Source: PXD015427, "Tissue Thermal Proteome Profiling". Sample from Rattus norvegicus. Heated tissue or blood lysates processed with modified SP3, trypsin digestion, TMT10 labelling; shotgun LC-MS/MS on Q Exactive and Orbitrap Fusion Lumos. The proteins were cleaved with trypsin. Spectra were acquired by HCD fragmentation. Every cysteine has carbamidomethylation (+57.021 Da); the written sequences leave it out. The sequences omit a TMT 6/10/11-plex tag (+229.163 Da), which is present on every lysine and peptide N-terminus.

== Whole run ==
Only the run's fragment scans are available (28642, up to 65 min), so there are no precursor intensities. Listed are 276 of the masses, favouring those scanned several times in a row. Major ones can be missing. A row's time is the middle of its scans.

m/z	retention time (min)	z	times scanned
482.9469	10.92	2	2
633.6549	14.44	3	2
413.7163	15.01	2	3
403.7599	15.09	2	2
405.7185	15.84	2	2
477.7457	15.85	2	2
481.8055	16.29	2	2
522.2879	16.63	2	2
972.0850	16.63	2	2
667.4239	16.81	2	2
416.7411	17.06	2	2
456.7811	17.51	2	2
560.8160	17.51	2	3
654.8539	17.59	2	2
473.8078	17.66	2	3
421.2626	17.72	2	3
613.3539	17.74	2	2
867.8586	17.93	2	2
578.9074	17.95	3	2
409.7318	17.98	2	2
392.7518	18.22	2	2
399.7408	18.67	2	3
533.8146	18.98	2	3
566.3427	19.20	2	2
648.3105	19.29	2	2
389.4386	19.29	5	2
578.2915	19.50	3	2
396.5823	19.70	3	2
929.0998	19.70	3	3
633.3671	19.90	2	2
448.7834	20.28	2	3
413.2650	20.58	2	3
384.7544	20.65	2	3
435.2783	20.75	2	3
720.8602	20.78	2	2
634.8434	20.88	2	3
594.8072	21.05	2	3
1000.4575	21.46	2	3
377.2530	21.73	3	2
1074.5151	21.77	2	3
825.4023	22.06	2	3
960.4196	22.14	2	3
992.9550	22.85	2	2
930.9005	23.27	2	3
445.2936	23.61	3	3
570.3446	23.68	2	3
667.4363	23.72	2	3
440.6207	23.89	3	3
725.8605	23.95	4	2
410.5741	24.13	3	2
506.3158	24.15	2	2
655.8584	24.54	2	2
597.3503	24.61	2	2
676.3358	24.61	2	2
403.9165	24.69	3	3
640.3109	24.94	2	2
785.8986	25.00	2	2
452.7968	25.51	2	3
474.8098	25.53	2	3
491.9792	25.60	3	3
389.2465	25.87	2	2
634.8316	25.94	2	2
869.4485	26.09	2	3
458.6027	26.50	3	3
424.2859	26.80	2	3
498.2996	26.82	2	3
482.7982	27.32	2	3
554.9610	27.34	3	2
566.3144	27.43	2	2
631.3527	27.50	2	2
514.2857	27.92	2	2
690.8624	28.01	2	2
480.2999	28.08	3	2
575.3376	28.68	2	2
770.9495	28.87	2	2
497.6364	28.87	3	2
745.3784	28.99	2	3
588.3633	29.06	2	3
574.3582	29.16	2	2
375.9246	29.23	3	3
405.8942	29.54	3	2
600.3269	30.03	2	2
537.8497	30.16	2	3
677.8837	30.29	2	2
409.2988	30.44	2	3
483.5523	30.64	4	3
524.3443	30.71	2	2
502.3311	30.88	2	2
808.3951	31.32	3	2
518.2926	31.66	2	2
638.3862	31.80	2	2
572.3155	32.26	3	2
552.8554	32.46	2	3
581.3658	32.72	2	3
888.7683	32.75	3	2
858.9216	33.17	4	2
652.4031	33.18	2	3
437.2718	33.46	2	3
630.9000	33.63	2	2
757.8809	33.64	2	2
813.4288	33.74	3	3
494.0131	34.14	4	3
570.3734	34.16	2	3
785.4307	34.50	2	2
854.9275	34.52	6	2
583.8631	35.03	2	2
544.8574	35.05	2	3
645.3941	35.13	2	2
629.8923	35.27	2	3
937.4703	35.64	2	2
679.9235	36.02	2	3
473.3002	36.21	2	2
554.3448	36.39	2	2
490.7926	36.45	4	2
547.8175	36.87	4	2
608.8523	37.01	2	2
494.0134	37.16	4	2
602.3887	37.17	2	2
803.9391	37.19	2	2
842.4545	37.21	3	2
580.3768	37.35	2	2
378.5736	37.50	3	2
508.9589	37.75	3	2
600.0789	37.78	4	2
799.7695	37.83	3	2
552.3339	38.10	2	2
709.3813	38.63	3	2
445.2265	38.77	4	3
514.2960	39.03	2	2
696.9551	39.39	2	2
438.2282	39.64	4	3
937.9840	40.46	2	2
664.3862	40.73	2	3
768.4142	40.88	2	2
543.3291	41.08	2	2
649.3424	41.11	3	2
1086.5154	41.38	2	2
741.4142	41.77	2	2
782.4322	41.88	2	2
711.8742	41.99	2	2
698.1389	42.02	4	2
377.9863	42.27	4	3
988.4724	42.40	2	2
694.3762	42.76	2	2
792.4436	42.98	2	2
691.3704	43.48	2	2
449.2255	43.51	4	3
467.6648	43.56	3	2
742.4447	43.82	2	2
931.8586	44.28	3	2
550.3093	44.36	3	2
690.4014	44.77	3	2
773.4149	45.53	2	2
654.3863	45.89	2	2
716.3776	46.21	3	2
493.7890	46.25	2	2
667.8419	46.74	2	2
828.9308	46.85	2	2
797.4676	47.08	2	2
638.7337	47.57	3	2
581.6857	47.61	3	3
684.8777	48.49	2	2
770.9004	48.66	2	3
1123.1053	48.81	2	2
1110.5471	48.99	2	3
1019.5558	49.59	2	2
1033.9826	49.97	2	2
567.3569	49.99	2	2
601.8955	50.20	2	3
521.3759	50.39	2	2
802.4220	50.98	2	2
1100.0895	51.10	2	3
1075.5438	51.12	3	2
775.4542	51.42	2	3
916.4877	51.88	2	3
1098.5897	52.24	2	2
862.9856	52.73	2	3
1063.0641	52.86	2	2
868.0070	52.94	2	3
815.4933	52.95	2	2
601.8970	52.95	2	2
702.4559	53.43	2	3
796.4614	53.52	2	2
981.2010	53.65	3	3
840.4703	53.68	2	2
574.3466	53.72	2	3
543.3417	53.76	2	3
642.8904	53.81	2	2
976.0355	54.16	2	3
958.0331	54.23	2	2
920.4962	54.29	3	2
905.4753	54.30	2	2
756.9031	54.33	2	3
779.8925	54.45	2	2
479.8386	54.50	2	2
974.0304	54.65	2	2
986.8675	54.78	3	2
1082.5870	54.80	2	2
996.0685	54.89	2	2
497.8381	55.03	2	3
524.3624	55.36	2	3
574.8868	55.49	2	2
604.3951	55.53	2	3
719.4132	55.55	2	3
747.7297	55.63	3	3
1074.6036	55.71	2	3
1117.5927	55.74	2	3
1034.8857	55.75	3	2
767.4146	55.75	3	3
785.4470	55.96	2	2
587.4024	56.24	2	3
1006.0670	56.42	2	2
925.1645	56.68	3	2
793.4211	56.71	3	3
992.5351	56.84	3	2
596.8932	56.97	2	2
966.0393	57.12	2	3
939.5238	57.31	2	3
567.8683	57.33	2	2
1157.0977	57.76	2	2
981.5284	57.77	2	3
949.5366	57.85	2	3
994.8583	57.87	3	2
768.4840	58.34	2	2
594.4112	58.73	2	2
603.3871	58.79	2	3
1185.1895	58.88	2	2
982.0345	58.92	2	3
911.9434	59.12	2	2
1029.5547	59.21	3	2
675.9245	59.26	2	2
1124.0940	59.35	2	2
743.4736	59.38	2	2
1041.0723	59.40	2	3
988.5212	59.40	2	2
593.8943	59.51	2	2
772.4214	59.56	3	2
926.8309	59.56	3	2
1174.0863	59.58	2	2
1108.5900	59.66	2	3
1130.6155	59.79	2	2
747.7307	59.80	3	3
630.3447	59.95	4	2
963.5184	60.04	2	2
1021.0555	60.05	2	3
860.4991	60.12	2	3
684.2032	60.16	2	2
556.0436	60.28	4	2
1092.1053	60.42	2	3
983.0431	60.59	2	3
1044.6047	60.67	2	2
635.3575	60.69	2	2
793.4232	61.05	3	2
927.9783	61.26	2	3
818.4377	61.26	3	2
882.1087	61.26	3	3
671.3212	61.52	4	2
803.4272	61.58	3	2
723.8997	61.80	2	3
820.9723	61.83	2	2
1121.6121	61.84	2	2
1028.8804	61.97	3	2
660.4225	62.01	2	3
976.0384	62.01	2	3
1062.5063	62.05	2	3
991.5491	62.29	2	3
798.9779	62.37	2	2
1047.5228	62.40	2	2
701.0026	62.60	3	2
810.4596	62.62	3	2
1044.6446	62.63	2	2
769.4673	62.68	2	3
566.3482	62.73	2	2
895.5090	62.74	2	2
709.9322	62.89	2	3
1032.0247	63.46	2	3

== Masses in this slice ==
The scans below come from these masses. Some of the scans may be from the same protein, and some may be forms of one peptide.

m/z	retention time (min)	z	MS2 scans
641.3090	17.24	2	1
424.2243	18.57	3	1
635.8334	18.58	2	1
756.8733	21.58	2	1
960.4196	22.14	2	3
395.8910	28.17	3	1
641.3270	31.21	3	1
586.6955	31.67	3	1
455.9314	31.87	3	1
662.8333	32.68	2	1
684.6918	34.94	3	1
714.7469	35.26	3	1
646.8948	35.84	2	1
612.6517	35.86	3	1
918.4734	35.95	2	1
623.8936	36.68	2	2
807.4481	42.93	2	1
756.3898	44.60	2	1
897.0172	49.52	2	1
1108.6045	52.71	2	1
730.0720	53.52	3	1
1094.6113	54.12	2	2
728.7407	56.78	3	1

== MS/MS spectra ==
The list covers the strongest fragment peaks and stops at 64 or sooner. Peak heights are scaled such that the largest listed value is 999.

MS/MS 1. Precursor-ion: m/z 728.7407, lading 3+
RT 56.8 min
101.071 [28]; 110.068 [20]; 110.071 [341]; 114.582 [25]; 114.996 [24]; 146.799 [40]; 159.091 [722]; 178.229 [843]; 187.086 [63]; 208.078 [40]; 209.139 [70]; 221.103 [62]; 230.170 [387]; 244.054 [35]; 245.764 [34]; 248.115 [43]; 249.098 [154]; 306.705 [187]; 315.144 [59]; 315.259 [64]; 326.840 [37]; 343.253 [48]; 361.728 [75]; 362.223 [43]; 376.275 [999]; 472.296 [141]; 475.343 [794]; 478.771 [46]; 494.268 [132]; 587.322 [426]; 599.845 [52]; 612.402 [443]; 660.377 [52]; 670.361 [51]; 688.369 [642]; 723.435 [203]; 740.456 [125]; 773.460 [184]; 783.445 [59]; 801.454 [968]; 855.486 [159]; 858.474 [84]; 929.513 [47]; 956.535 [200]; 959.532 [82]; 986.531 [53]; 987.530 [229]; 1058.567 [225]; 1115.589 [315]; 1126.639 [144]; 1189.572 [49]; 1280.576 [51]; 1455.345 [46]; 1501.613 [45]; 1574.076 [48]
Fragment annotation: 101.07: imm Q; 110.07: imm H; 159.09: imm W; 230.17: whole tag; 306.71: y3^2; 315.14: int. WAG; 315.26: a1; 343.25: b1; 362.22: y4-NH3^2; 376.28: y1; 472.30: b2; 475.34: y2; 478.77: y6^2; 587.32: b3; 612.40: y3; 660.38: a4; 670.36: b4-H2O; 688.37: b4; 723.44: y4-NH3; 740.46: y4; 773.46: a5; 783.45: b5-H2O; 801.45: b5; 855.49: y5; 956.54: y6; 959.53: a6; 987.53: b6; 1058.57: b7; 1115.59: b8; 1126.64: y8
What it could be:
  LEDTLWAGLTDQHVK, near certain, 99%
Protein: 3-ketoacyl-CoA thiolase, mitochondrial (Acaa2, P13437)

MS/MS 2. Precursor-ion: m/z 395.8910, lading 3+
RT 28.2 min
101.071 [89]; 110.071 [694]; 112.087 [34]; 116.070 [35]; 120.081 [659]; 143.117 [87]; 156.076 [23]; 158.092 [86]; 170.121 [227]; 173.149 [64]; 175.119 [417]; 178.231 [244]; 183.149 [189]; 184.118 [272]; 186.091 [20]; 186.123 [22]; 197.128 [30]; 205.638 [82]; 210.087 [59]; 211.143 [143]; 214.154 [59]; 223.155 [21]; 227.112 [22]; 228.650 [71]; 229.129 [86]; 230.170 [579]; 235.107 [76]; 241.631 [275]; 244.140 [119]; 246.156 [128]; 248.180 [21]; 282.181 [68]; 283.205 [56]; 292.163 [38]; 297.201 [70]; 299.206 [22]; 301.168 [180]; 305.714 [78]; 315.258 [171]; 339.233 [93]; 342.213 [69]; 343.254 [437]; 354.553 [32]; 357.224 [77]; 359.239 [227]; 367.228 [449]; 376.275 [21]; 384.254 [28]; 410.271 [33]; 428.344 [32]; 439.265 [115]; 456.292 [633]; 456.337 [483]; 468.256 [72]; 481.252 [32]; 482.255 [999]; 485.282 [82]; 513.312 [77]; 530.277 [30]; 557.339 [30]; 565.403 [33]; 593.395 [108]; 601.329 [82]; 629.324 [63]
Fragment annotation: 110.07: imm H; 112.09: imm R-NH3; 120.08: imm F; 158.09: y1-NH3; 175.12: y1; 183.15: int. PL-CO; 184.12: b1^2; 211.14: int. PL; 228.65: y4^2; 229.13: y2-NH3; 230.17: whole tag; 241.63: b2^2; 246.16: y2; 282.18: int. PLA; 339.23: a1; 342.21: y3-NH3; 359.24: y3; 367.23: b1; 439.27: y4-NH3; 456.29: y4; 482.26: b2; 557.34: y5; 601.33: a3; 629.32: b3
What it could be:
  HN[+0.9840]FTPLAR, near certain, 99%
Protein: 3-ketoacyl-CoA thiolase, mitochondrial (Acaa2, P13437)

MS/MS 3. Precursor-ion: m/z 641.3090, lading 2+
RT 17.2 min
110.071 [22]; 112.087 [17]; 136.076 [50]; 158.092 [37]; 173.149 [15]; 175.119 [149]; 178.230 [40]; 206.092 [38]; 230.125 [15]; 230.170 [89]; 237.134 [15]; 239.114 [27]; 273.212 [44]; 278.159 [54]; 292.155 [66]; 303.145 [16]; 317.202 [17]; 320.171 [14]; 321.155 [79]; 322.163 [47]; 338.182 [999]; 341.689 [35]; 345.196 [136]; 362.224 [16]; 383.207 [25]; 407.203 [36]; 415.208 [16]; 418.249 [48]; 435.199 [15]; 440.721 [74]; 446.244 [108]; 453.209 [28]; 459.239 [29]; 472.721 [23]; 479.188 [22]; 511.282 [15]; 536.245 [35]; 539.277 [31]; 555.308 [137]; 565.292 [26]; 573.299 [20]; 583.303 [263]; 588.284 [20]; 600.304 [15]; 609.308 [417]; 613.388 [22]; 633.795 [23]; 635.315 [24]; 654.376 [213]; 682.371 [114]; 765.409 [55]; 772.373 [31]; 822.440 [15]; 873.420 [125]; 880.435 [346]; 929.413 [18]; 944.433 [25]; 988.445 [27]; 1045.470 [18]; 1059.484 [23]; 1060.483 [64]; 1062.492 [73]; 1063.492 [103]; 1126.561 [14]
Fragment annotation: 110.07: imm H; 112.09: imm R-NH3; 136.08: imm Y; 158.09: y1-NH3; 175.12: y1; 230.17: whole tag; 237.13: int. HV; 239.11: int. TH; 317.20: a1; 320.17: y2-H2O; 321.16: y2-NH3; 338.18: y2; 341.69: b4^2; 345.20: b1; 415.21: b5^2; 418.25: a2; 435.20: y3-H2O; 446.24: b2; 453.21: y3; 472.72: b6^2; 536.25: y4-CH4SO; 555.31: a3; 565.29: b3-H2O; 583.30: b3; 609.31: parent-CH4SO^2; 635.32: y5-CH4SO; 654.38: a4; 682.37: b4; 765.41: b5-CH4SO; 772.37: y6-CH4SO; 873.42: y7-CH4SO; 880.44: b6-CH4SO; 944.43: b6
What it could be:
  DTHVM[+15.9949]DYR, near certain, 99%
Protein: Proteasome activator complex subunit 2 (Psme2, Q63798)

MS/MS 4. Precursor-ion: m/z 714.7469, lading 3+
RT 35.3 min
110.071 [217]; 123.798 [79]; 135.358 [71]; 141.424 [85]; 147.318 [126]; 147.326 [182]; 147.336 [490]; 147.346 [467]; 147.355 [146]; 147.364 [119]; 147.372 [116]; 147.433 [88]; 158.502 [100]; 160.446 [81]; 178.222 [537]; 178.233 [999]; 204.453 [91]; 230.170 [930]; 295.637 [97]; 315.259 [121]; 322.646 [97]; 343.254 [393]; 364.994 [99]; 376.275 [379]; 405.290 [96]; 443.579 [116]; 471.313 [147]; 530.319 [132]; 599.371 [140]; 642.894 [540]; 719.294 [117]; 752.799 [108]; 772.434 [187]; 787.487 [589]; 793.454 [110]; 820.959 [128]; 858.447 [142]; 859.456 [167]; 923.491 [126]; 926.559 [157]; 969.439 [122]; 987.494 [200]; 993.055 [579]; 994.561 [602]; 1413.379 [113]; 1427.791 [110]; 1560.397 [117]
Fragment annotation: 230.17: whole tag; 315.26: a1; 343.25: b1; 376.28: y1; 471.31: b2; 599.37: b3; 642.89: y10^2; 772.43: y13^2; 787.49: y6; 858.45: b6; 926.56: y7-NH3; 987.49: b7
What it could be:
  LQQSGDELVRPGASVK, very likely, 90%
Protein: Ig-like domain-containing protein (A0ABK0LPY2)

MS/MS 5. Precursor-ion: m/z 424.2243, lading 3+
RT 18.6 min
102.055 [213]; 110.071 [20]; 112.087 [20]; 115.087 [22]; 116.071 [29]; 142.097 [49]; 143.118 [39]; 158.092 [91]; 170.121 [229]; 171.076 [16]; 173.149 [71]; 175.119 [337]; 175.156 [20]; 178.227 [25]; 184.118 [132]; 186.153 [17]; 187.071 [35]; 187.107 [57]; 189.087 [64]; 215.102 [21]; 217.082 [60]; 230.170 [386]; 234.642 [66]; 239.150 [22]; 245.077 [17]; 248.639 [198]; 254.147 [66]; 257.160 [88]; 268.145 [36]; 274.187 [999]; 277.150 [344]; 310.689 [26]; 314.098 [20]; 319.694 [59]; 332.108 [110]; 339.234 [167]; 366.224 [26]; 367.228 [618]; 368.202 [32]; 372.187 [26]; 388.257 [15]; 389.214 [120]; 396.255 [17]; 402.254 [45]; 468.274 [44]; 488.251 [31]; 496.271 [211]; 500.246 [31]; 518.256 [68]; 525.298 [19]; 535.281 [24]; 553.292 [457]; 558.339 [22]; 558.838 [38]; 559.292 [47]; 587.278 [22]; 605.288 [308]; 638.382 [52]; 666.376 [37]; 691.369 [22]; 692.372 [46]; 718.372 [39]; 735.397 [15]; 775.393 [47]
Fragment annotation: 102.06: imm E; 110.07: imm H; 112.09: imm R-NH3; 158.09: y1-NH3; 175.12: y1; 184.12: b1^2; 187.07: int. EG; 187.11: int. DV-CO; 189.09: int. SE-CO; 215.10: int. DV; 217.08: int. SE; 230.17: whole tag; 245.08: int. ED; 248.64: b2^2; 257.16: y2-NH3; 268.15: b3-H2O^2; 274.19: y2; 277.15: b3^2; 314.10: int. SED-H2O; 332.11: int. SED; 339.23: a1; 367.23: b1; 368.20: b5-H2O^2; 372.19: y3-NH3; 389.21: y3; 468.27: a2; 496.27: b2; 500.25: y4-H2O; 518.26: y4; 525.30: a3; 535.28: b3-H2O; 553.29: b3; 587.28: y5-H2O; 605.29: y5; 638.38: a4; 666.38: b4; 718.37: y6; 735.40: b5-H2O; 775.39: y7
What it could be:
  HEGLSEDVR, near certain, 99%
Protein: BRCA1-A complex subunit RAP80 (Uimc1, Q5PQK4)

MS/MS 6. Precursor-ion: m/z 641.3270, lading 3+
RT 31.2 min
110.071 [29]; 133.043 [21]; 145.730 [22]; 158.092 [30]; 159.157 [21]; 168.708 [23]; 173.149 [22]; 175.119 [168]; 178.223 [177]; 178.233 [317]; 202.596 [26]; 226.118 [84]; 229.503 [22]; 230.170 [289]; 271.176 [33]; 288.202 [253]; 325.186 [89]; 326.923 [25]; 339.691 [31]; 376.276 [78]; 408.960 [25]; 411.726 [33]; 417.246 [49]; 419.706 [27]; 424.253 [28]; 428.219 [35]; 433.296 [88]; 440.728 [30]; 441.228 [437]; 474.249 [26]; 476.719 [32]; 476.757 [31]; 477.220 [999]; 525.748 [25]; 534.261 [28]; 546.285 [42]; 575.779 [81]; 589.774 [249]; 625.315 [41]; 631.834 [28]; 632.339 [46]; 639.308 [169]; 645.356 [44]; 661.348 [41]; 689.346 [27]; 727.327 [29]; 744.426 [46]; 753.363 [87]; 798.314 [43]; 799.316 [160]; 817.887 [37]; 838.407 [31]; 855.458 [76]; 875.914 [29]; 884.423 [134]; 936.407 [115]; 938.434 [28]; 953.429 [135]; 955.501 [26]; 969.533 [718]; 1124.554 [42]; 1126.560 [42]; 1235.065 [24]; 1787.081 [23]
Fragment annotation: 133.04: imm C(cam); 158.09: y1-NH3; 175.12: y1; 226.12: int. PQ; 230.17: whole tag; 271.18: y2-NH3; 288.20: y2; 325.19: int. PQV; 339.69: b3^2; 417.25: y3; 419.71: b4^2; 424.25: int. PQVV; 476.76: y8-NH3^2; 477.22: b5^2; 525.75: b6^2; 546.29: y4; 589.77: b7^2; 639.31: b8^2; 645.36: y5; 661.35: b3-NH3; 744.43: y6; 753.36: b10^2; 817.89: b11^2; 838.41: b4; 855.46: y7-NH3; 936.41: b5-NH3; 953.43: b5; 969.53: y8
What it could be:
  YRECDPQVVEEIR, near certain, 99%
Protein: Meiotic nuclear division protein 1 homolog (Mnd1, F1LWN6)

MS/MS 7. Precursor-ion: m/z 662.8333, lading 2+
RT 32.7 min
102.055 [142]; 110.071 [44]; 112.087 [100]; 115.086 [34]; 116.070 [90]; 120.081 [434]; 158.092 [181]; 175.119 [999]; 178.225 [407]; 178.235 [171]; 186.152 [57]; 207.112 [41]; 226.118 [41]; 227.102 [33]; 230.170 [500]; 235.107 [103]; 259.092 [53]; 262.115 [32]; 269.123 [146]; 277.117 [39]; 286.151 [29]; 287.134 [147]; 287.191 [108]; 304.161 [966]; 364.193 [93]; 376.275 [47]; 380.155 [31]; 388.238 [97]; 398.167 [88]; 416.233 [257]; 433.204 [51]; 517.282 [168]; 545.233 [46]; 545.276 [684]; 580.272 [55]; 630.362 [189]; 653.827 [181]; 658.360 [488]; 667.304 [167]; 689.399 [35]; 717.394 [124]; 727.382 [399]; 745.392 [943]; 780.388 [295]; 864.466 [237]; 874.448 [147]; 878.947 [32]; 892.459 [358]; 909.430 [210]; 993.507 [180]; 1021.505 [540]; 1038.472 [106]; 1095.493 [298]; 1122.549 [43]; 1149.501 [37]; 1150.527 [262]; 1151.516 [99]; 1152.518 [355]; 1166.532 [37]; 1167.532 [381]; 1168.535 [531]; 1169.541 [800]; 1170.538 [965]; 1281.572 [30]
Fragment annotation: 102.06: imm E; 112.09: imm R-NH3; 120.08: imm F; 158.09: y1-NH3; 175.12: y1; 207.11: int. SF-CO; 230.17: whole tag; 235.11: int. SF; 259.09: int. EE; 277.12: int. FE; 286.15: y2-H2O; 287.13: y2-NH3; 287.19: b1; 304.16: y2; 388.24: a2; 416.23: b2; 433.20: y3; 517.28: a3; 545.28: b3; 580.27: y4; 630.36: a4; 653.83: parent-H2O^2; 658.36: b4; 667.30: y5; 717.39: a5; 727.38: b5-H2O; 745.39: b5; 780.39: y6; 864.47: a6; 874.45: b6-H2O; 892.46: b6; 909.43: y7; 993.51: a7; 1021.51: b7; 1038.47: y8
What it could be:
  GEELSFEER, near certain, 99%
Protein: Similar to 14-3-3 protein sigma (Sfnl1, Q68FS0)

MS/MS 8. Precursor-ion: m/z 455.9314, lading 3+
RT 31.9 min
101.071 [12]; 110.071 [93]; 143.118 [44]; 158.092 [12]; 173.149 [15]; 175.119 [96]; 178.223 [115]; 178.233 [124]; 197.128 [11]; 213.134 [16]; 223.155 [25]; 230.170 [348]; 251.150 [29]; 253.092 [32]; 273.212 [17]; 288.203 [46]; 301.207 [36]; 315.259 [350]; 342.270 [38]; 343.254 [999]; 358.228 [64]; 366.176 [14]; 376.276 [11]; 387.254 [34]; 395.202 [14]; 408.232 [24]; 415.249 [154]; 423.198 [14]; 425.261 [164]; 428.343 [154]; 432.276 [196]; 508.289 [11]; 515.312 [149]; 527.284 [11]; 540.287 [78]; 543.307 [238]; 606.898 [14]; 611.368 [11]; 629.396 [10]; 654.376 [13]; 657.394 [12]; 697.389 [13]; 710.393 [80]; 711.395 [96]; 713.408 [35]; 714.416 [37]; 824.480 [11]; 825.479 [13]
Fragment annotation: 101.07: imm Q; 110.07: imm H; 158.09: y1-NH3; 175.12: y1; 213.13: y3^2; 230.17: whole tag; 273.21: a1; 288.20: y2; 301.21: b1; 358.23: b2; 366.18: int. LDH; 387.25: a3; 408.23: y3-NH3; 415.25: b3; 423.20: int. GLDH; 425.26: y3; 515.31: a4; 540.29: y4; 543.31: b4; 710.39: y6; 713.41: b6
What it could be:
  AGGQLGLDHLR, near certain, 99%
Protein: Rab3 GTPase-activating protein catalytic subunit (Rab3gap1, F1LP59)

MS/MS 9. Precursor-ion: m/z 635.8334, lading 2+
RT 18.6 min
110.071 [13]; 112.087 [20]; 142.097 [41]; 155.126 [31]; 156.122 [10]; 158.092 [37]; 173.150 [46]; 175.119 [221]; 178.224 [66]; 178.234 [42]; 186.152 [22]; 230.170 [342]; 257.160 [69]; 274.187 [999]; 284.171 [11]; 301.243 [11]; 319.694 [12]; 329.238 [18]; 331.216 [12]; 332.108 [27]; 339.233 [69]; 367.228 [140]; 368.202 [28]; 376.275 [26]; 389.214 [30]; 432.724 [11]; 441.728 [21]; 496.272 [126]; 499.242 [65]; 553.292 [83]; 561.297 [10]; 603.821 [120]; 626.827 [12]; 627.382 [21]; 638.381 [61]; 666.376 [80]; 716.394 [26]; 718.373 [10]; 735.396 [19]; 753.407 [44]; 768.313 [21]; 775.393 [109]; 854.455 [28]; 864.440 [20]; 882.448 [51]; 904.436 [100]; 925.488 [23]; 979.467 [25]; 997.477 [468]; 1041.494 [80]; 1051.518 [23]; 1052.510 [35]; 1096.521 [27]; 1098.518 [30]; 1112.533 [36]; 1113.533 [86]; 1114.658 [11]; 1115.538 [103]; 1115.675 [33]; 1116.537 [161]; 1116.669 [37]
The same neutral mass as scan 5, in a different charge state and at about the same time. Recurring here: that scan's b2, b3, b4, y1, y2, y3, y6 and y7.
Fragment annotation: 110.07: imm H; 112.09: imm R-NH3; 158.09: y1-NH3; 175.12: y1; 230.17: whole tag; 257.16: y2-NH3; 274.19: y2; 332.11: int. SED; 339.23: a1; 367.23: b1; 368.20: b5-H2O^2; 389.21: y3; 432.72: b6-H2O^2; 441.73: b6^2; 496.27: b2; 499.24: b7^2; 553.29: b3; 626.83: parent-H2O^2; 638.38: a4; 666.38: b4; 718.37: y6; 735.40: b5-H2O; 753.41: b5; 775.39: y7; 854.46: a6; 864.44: b6-H2O; 882.45: b6; 904.44: y8; 979.47: b7-H2O; 997.48: b7
What it could be:
  HEGLSEDVR, near certain, 99%
Protein: BRCA1-A complex subunit RAP80 (Uimc1, Q5PQK4)

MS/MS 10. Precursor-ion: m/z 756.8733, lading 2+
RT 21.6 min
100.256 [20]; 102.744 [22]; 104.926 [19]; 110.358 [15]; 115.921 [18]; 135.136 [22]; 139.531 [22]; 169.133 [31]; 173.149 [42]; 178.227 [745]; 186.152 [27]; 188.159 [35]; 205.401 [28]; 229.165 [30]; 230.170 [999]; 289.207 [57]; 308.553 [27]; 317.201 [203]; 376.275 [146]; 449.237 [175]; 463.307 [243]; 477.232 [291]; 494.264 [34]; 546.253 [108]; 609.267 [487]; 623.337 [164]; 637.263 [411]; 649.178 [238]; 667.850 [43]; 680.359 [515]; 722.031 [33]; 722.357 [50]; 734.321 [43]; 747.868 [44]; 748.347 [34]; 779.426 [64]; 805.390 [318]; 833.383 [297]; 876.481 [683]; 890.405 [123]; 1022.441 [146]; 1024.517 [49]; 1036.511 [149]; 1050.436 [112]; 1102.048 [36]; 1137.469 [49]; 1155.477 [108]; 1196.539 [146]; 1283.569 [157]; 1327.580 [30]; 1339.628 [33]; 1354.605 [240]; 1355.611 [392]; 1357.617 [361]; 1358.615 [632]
Fragment annotation: 230.17: whole tag; 289.21: a1; 317.20: b1; 376.28: y1; 449.24: a2; 463.31: y2; 477.23: b2; 609.27: a3; 623.34: y3; 637.26: b3; 680.36: y4; 734.32: b4; 747.87: parent-H2O^2; 779.43: y5; 805.39: a5; 833.38: b5; 876.48: y6; 890.41: b6; 1022.44: a7; 1036.51: y7; 1050.44: b7; 1137.47: b8; 1196.54: y8
What it could be:
  SCCPVGCSK, near certain, 99%
Protein: Metallothionein-1 (Mt1, P02803)

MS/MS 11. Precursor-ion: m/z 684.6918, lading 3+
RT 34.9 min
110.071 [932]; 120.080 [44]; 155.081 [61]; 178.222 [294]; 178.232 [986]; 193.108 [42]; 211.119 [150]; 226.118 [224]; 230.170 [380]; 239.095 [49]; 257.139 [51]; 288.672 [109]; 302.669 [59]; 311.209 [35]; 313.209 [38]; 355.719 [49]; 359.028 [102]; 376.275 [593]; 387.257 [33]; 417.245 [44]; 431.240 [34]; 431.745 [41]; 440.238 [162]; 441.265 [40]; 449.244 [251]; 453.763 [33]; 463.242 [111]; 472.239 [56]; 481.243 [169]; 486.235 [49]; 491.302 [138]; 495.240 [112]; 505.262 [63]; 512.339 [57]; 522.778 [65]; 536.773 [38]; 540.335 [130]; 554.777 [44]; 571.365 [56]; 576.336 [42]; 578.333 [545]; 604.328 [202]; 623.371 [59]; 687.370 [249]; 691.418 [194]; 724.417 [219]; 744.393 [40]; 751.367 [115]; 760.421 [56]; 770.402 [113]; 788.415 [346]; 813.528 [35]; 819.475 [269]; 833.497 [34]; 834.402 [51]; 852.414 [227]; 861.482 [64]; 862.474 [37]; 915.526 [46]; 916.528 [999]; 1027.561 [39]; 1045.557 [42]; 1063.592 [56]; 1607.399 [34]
Fragment annotation: 110.07: imm H; 120.08: imm F; 155.08: int. PG; 226.12: int. PGA; 230.17: whole tag; 376.28: y1; 441.27: b2-CH4SO; 486.24: b6-H2O^2; 491.30: y2; 495.24: b6^2; 505.26: b2; 540.34: b3-CH4SO; 576.34: a3; 578.33: y3; 604.33: b3; 687.37: b4-CH4SO; 691.42: y4; 751.37: b4; 788.42: b5-CH4SO; 819.48: y6; 834.40: b5-H2O; 852.41: b5; 916.53: y7; 1063.59: y8
What it could be:
  M[+15.9949]QVM[+15.9949]THFPGAISDK, near certain, 99%
Protein: D-beta-hydroxybutyrate dehydrogenase, mitochondrial (Bdh1, P29147)

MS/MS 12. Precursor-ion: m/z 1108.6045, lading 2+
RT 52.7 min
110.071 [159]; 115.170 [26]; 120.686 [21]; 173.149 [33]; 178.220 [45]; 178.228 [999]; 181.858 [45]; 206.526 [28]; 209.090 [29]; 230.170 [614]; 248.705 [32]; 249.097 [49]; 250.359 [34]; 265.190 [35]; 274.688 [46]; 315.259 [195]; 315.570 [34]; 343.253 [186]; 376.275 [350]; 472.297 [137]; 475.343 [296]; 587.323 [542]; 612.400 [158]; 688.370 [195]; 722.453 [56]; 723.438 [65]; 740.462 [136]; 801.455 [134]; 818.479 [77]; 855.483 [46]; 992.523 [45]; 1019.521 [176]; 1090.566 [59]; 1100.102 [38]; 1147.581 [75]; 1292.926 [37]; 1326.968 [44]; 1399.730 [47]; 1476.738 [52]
Relative to scan 1, the neutral mass is about 31.99 Da heavier. The peaks in common include scan 1's b3, b4, b5, y1, y2, y3, y4 and y5. Shifted by that mass: that scan's b6 to 1019.52, b7 to 1090.57, b8 to 1147.58.
Fragment annotation: 110.07: imm H; 230.17: whole tag; 315.26: a1; 343.25: b1; 376.28: y1; 472.30: b2; 475.34: y2; 587.32: b3; 612.40: y3; 688.37: b4; 722.45: y4-H2O; 723.44: y4-NH3; 740.46: y4; 801.46: b5; 855.48: y5; 1019.52: b6; 1090.57: b7; 1147.58: b8; 1476.74: b11
What it could be:
  LEDTLW[+31.9898]AGLTDQHVK, very likely, 90%
Protein: 3-ketoacyl-CoA thiolase, mitochondrial (Acaa2, P13437)

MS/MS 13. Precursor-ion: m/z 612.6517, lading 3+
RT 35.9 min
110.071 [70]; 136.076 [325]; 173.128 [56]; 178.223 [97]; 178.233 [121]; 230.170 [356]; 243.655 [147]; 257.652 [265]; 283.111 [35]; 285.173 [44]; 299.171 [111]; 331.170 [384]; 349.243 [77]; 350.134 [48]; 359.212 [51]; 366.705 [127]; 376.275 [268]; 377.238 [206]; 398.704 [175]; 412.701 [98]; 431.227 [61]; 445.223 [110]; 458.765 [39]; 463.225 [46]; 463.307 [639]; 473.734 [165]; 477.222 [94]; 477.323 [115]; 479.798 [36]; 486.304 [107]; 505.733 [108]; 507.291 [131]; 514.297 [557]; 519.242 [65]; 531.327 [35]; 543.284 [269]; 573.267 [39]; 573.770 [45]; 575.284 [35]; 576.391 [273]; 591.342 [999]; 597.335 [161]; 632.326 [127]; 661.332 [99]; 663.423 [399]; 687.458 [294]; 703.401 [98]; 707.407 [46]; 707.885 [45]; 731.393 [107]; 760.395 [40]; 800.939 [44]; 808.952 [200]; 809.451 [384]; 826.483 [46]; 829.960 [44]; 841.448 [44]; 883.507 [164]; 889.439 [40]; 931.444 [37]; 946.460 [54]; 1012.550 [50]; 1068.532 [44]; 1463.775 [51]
Fragment annotation: 110.07: imm H; 136.08: imm Y; 230.17: whole tag; 257.65: b2^2; 331.17: b3^2; 349.24: a1; 350.13: int. YEG; 376.28: y1; 377.24: b1; 412.70: b4^2; 463.31: y2; 477.22: b5^2; 486.30: a2; 505.73: b6^2; 514.30: b2; 576.39: y3; 597.34: b3-CH4SO; 661.33: b3; 663.42: y4; 760.40: b4-CH4SO; 809.45: y5-NH3; 826.48: y5; 883.51: y6; 889.44: b5-CH4SO; 946.46: b6-CH4SO; 1012.55: y7
What it could be:
  FHM[+15.9949]YEGYSLSK, near certain, 99%
Protein: Purine nucleoside phosphorylase (Pnp, P85973)

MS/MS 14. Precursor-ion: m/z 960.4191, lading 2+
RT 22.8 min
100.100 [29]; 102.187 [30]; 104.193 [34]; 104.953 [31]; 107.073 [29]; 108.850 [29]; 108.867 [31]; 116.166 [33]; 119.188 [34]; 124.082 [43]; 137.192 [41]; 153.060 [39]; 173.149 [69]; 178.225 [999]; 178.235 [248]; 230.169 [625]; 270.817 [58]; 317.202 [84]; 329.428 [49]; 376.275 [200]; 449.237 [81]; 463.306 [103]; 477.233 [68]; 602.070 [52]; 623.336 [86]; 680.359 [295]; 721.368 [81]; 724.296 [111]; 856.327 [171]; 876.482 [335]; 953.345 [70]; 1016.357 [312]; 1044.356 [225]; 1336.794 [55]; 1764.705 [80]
Compared with scan 10, this peptide measures about 407.09 Da heavier. The peaks in common include that scan's b1, b2, y1, y2, y3, y4 and y6. Moved by the same mass: that scan's b3 to 1044.36 (b6 here).
Fragment annotation: 230.17: whole tag; 317.20: b1; 376.28: y1; 449.24: a2; 463.31: y2; 477.23: b2; 623.34: y3; 680.36: y4; 724.30: b4; 876.48: y6; 1016.36: a6; 1044.36: b6
What it could be:
  SCCSCCPVGCSK, near certain, 99%
Protein: Metallothionein-1 (Mt1, P02803)

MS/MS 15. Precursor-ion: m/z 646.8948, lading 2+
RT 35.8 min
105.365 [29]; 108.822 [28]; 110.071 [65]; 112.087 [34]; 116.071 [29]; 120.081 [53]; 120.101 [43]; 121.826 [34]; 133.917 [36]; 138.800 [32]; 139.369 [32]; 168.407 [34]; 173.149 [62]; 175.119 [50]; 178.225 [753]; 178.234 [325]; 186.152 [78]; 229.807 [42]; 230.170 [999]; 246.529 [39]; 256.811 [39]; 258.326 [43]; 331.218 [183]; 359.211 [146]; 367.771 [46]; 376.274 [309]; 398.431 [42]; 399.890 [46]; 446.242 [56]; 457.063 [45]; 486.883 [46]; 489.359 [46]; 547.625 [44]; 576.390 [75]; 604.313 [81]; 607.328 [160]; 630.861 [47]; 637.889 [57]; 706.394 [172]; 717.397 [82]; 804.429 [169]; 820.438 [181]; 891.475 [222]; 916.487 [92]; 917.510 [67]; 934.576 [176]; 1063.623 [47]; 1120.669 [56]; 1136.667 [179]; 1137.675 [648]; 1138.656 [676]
Fragment annotation: 230.17: whole tag; 331.22: a1; 359.21: b1; 376.27: y1; 489.36: y2; 576.39: y3; 604.31: b4; 637.89: parent-H2O^2; 717.40: b5; 804.43: b6; 917.51: b7; 934.58: y7
What it could be:
  ETGSLSLK, very likely, 95%
Protein: Serine/threonine-protein kinase 10 (Stk10, E9PTG8)

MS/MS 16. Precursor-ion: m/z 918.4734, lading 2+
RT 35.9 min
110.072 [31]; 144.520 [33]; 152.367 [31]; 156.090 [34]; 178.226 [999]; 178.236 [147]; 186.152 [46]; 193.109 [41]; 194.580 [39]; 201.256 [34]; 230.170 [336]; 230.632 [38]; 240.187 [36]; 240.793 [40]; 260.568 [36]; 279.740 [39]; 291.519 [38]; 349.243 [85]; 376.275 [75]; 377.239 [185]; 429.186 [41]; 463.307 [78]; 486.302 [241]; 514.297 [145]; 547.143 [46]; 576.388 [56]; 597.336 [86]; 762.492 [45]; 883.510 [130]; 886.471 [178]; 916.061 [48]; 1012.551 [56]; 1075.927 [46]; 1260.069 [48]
Same neutral mass as scan 13, at another charge and at about the same time. Shared peaks include scan 13's b1, b2, y1, y2, y3, y6 and y7.
Fragment annotation: 110.07: imm H; 230.17: whole tag; 349.24: a1; 376.28: y1; 377.24: b1; 463.31: y2; 486.30: a2; 514.30: b2; 576.39: y3; 597.34: b3-CH4SO; 883.51: y6; 886.47: parent-CH4SO^2; 1012.55: y7
What it could be:
  FHM[+15.9949]YEGYSLSK, near certain, 99%
Protein: Purine nucleoside phosphorylase (Pnp, P85973)

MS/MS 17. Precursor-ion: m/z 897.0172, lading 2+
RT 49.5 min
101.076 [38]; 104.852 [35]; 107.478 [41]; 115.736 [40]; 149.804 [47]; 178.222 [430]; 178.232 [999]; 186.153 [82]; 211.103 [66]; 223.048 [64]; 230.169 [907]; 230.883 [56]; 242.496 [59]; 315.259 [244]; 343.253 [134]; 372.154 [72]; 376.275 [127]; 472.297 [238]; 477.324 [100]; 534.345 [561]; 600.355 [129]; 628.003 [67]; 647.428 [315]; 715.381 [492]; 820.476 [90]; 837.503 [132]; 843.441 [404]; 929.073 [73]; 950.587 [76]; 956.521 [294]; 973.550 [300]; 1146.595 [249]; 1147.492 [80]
Fragment annotation: 230.17: whole tag; 315.26: a1; 343.25: b1; 372.15: int. QDQ; 376.28: y1; 472.30: b2; 477.32: y2; 534.35: y3; 600.36: b3; 647.43: y4; 715.38: b4; 820.48: y5-NH3; 837.50: y5; 843.44: b5; 950.59: y6; 956.52: b6; 1146.60: b7
What it could be:
  LEQDQLW[+3.9949]IGTK, very likely, 90%
Protein: Ubiquitin domain-containing protein UBFD1 (Ubfd1, A6I8V8)

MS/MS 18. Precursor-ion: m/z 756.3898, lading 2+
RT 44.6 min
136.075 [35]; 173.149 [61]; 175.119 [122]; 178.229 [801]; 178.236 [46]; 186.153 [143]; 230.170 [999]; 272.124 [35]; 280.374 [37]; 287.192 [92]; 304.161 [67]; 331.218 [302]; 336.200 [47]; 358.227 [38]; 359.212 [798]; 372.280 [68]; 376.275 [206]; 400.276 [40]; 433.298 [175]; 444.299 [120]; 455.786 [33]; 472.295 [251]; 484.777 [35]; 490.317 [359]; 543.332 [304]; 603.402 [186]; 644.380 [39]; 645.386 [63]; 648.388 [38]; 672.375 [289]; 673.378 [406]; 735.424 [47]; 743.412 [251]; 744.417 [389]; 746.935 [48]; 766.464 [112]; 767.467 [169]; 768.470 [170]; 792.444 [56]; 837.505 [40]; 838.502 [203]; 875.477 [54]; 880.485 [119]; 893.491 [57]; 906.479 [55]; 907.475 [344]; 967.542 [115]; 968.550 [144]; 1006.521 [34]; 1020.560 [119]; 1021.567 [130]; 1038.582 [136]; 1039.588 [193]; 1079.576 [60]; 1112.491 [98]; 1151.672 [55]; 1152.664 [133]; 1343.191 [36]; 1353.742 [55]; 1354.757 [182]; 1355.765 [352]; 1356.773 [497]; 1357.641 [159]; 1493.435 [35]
Fragment annotation: 175.12: y1; 230.17: whole tag; 287.19: b1; 304.16: y2; 372.28: a2; 400.28: b2; 648.39: b4; 735.42: b5; 792.44: b6; 875.48: b7-H2O; 893.49: b7; 1079.58: b8; 1112.49: y9
What it could be:
  GIFTSGTWEER, very likely, 90%
Protein: Rab3 GTPase-activating protein catalytic subunit (Rab3gap1, F1LP59)
Likely interfering peptide: EIAEAYLGGK, 2+, precursor 754.94. Ions: 376.28: y1; 433.30: y2; 472.30: b2; 490.32: y3; 543.33: b3; 603.40: y4; 672.38: b4; 743.41: b5; 766.46: y5; 837.51: y6; 906.48: b6

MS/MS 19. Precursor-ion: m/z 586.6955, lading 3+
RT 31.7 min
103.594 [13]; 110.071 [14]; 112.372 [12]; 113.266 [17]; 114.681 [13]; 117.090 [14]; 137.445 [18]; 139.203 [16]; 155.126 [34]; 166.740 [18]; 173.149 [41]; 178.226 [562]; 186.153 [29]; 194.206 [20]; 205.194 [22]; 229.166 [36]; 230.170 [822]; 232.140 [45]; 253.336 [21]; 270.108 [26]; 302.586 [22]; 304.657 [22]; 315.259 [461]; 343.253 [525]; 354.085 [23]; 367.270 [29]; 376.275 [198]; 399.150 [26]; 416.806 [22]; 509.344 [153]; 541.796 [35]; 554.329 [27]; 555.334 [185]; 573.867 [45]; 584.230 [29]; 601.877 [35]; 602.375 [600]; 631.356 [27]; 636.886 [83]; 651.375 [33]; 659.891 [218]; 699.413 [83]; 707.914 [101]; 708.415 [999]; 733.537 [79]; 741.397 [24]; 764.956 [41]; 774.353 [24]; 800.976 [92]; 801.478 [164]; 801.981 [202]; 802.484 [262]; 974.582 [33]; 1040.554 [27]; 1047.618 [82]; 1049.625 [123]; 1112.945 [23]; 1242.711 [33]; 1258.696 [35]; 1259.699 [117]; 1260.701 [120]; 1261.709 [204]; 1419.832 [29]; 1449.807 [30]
Fragment annotation: 230.17: whole tag; 270.11: int. PN[+0.9840]G; 315.26: a1; 343.25: b1; 367.27: y2^2; 376.28: y1; 399.15: int. PN[+0.9840]GE; 416.81: y3^2; 509.34: y5^2; 555.33: b3; 573.87: y6^2; 584.23: int. PN[+0.9840]GEAN; 602.38: y7^2; 651.38: y8-NH3^2; 659.89: y8^2; 699.41: y9-H2O^2; 708.42: y9^2; 733.54: y2; 741.40: b5
What it could be:
  IPN[+0.9840]GEANVKK, near certain, 99%
Protein: Serine/threonine-protein kinase STK11 (Stk11, D4AE59)

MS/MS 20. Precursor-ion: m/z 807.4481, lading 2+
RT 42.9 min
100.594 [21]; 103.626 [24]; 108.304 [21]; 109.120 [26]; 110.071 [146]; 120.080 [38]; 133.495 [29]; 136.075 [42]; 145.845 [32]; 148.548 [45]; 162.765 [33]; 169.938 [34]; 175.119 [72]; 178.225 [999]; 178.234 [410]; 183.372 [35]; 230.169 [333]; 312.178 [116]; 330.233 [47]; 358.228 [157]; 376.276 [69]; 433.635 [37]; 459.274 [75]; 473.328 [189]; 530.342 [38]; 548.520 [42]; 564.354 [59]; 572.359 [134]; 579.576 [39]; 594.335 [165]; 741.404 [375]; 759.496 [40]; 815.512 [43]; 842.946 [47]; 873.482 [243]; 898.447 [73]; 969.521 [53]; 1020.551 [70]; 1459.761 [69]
Fragment annotation: 120.08: imm F; 175.12: y1; 230.17: whole tag; 330.23: a1; 358.23: b1; 459.27: b2; 572.36: b3; 594.34: y6; 741.40: y7; 873.48: b6; 1020.55: b7
What it could be:
  QTLVSDFPPPAGR, near certain, 99%
Protein: Rab3 GTPase-activating protein catalytic subunit (Rab3gap1, F1LP59)

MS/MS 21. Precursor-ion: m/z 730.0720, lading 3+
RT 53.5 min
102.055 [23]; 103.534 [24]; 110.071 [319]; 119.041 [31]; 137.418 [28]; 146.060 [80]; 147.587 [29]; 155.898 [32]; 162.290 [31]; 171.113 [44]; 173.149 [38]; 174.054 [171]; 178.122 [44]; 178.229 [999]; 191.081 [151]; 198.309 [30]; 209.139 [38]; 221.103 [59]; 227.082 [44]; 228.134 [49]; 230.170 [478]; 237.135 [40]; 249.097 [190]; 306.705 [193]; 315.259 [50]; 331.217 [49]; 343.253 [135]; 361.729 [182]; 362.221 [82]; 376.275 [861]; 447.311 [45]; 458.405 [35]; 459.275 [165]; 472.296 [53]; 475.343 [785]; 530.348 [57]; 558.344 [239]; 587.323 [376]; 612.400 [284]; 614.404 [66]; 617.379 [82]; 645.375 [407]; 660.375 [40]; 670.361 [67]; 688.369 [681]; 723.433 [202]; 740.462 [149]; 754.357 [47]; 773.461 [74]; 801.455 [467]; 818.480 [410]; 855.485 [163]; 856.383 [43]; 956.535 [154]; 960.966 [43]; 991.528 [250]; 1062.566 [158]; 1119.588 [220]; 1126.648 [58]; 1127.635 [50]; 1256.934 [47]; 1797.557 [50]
Against scan 1, the neutral mass is about 3.99 Da heavier. The peaks in common include that scan's y1, y2, y3, y3^2, y4, y5, y6 and y8. Shifted by that mass: scan 1's b6 to 991.53, b7 to 1062.57, b8 to 1119.59.
Fragment annotation: 102.06: imm E; 110.07: imm H; 171.11: int. GL; 209.14: int. HV-CO; 230.17: whole tag; 237.14: int. HV; 306.71: y3^2; 315.26: a1; 343.25: b1; 362.22: y4-NH3^2; 376.28: y1; 472.30: b2; 475.34: y2; 587.32: b3; 612.40: y3; 660.38: a4; 670.36: b4-H2O; 688.37: b4; 723.43: y4-NH3; 740.46: y4; 773.46: a5; 801.46: b5; 855.49: y5; 956.54: y6; 991.53: b6; 1062.57: b7; 1119.59: b8; 1126.65: y8
What it could be:
  LEDTLW[+3.9949]AGLTDQHVK, very likely, 90%
Protein: 3-ketoacyl-CoA thiolase, mitochondrial (Acaa2, P13437)

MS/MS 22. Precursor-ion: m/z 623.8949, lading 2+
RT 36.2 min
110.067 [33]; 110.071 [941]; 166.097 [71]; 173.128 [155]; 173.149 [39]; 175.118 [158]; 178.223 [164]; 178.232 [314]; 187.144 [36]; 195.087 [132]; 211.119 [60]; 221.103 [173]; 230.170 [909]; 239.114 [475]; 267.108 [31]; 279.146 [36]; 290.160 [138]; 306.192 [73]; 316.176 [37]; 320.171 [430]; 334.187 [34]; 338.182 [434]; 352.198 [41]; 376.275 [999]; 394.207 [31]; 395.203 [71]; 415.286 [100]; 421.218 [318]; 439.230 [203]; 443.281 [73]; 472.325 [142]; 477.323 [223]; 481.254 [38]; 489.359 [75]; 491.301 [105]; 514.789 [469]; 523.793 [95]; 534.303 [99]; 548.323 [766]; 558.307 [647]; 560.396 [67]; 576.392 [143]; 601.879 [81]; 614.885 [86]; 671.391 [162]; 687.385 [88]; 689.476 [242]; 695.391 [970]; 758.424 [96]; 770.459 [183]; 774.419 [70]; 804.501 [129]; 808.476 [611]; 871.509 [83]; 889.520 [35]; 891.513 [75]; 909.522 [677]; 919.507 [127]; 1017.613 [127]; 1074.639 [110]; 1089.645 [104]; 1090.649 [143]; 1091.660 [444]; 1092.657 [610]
Fragment annotation: 230.17: whole tag; 376.28: y1; 415.29: a3; 443.28: b3; 477.32: y2; 558.31: b4; 576.39: y3; 614.89: parent-H2O^2; 671.39: b5; 689.48: y4; 770.46: b6; 804.50: y5; 871.51: b7
What it could be:
  GGVDIVTK, near certain, 98%
Protein: Golgi-associated RAB2B interactor protein 3 (Garin3, Q66H38)

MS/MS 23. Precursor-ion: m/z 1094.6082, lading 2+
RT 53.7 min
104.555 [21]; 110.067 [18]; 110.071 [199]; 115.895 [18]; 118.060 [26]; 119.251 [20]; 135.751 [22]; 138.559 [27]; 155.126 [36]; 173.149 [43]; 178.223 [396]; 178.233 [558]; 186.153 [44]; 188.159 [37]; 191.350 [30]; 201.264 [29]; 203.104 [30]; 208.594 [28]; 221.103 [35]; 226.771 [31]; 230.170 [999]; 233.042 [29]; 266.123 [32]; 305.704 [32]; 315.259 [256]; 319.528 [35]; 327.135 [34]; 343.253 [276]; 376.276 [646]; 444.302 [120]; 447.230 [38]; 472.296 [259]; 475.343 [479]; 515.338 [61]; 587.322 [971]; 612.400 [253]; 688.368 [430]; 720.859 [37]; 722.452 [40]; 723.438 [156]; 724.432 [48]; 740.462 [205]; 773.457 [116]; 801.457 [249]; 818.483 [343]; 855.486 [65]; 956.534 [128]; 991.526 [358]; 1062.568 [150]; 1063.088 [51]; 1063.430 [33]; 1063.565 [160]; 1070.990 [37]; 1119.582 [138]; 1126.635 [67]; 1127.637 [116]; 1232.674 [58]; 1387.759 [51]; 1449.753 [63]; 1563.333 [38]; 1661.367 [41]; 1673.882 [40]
The same neutral mass as scan 21, in a different charge state and at about the same time. The peaks in common include scan 21's b8, y1, y2, y3, y4, y5, y6 and y8.
Fragment annotation: 110.07: imm H; 230.17: whole tag; 266.12: int. QH; 315.26: a1; 343.25: b1; 376.28: y1; 444.30: a2; 472.30: b2; 475.34: y2; 587.32: b3; 612.40: y3; 688.37: b4; 722.45: y4-H2O; 723.44: y4-NH3; 740.46: y4; 773.46: a5; 801.46: b5; 855.49: y5; 956.53: y6; 991.53: b6; 1062.57: b7; 1063.57: b7+i; 1119.58: b8; 1126.64: y8; 1232.67: b9; 1387.76: y10
What it could be:
  LEDTLW[+3.9949]AGLTDQHVK, very likely, 90%
Protein: 3-ketoacyl-CoA thiolase, mitochondrial (Acaa2, P13437)

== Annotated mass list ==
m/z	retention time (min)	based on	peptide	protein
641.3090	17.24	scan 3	DTHVM[+15.9949]DYR	Psme2
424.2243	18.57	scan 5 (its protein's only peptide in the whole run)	HEGLSEDVR	Uimc1 (rests on one peptide)
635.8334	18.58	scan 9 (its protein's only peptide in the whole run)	HEGLSEDVR	Uimc1 (rests on one peptide)
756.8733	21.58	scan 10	SCCPVGCSK	Mt1
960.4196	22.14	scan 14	SCCSCCPVGCSK	Mt1
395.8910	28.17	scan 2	HN[+0.9840]FTPLAR	Acaa2
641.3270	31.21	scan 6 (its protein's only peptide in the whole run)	YRECDPQVVEEIR	Mnd1 (rests on one peptide)
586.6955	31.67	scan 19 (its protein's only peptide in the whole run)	IPN[+0.9840]GEANVKK	Stk11 (rests on one peptide)
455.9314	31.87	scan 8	AGGQLGLDHLR	Rab3gap1
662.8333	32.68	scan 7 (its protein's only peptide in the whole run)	GEELSFEER	Sfnl1 (rests on one peptide)
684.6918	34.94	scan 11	M[+15.9949]QVM[+15.9949]THFPGAISDK	Bdh1
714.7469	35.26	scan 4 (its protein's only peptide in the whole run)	LQQSGDELVRPGASVK	Ig-like domain-containing protein (A0ABK0LPY2) (rests on one peptide)
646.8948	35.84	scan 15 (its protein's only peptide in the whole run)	ETGSLSLK	Stk10 (rests on one peptide)
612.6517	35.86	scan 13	FHM[+15.9949]YEGYSLSK	Pnp
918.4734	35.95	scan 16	FHM[+15.9949]YEGYSLSK	Pnp
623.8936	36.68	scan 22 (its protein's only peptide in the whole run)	GGVDIVTK	Garin3 (rests on one peptide)
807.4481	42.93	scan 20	QTLVSDFPPPAGR	Rab3gap1
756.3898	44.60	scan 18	GIFTSGTWEER	Rab3gap1
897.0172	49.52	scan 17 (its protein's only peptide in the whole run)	LEQDQLW[+3.9949]IGTK	Ubfd1 (rests on one peptide)
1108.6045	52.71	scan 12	LEDTLW[+31.9898]AGLTDQHVK	Acaa2
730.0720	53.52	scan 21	LEDTLW[+3.9949]AGLTDQHVK	Acaa2
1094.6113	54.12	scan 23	LEDTLW[+3.9949]AGLTDQHVK	Acaa2
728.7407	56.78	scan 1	LEDTLWAGLTDQHVK	Acaa2

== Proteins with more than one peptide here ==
- Scans 1, 2, 12, 21 and 23: 2 peptides of 3-ketoacyl-CoA thiolase, mitochondrial (Acaa2, P13437). These scans cover residues 144-158 and 271-278 of its 397 residues.
- Scans 8, 18 and 20: 3 peptides of Rab3 GTPase-activating protein catalytic subunit (Rab3gap1, F1LP59). These scans cover residues 77-87, 578-588 and 958-970 of its 1014 residues.
- Scans 10 and 14: 2 peptides of Metallothionein-1 (Mt1, P02803). These scans cover residues 32-43 of its 61 residues.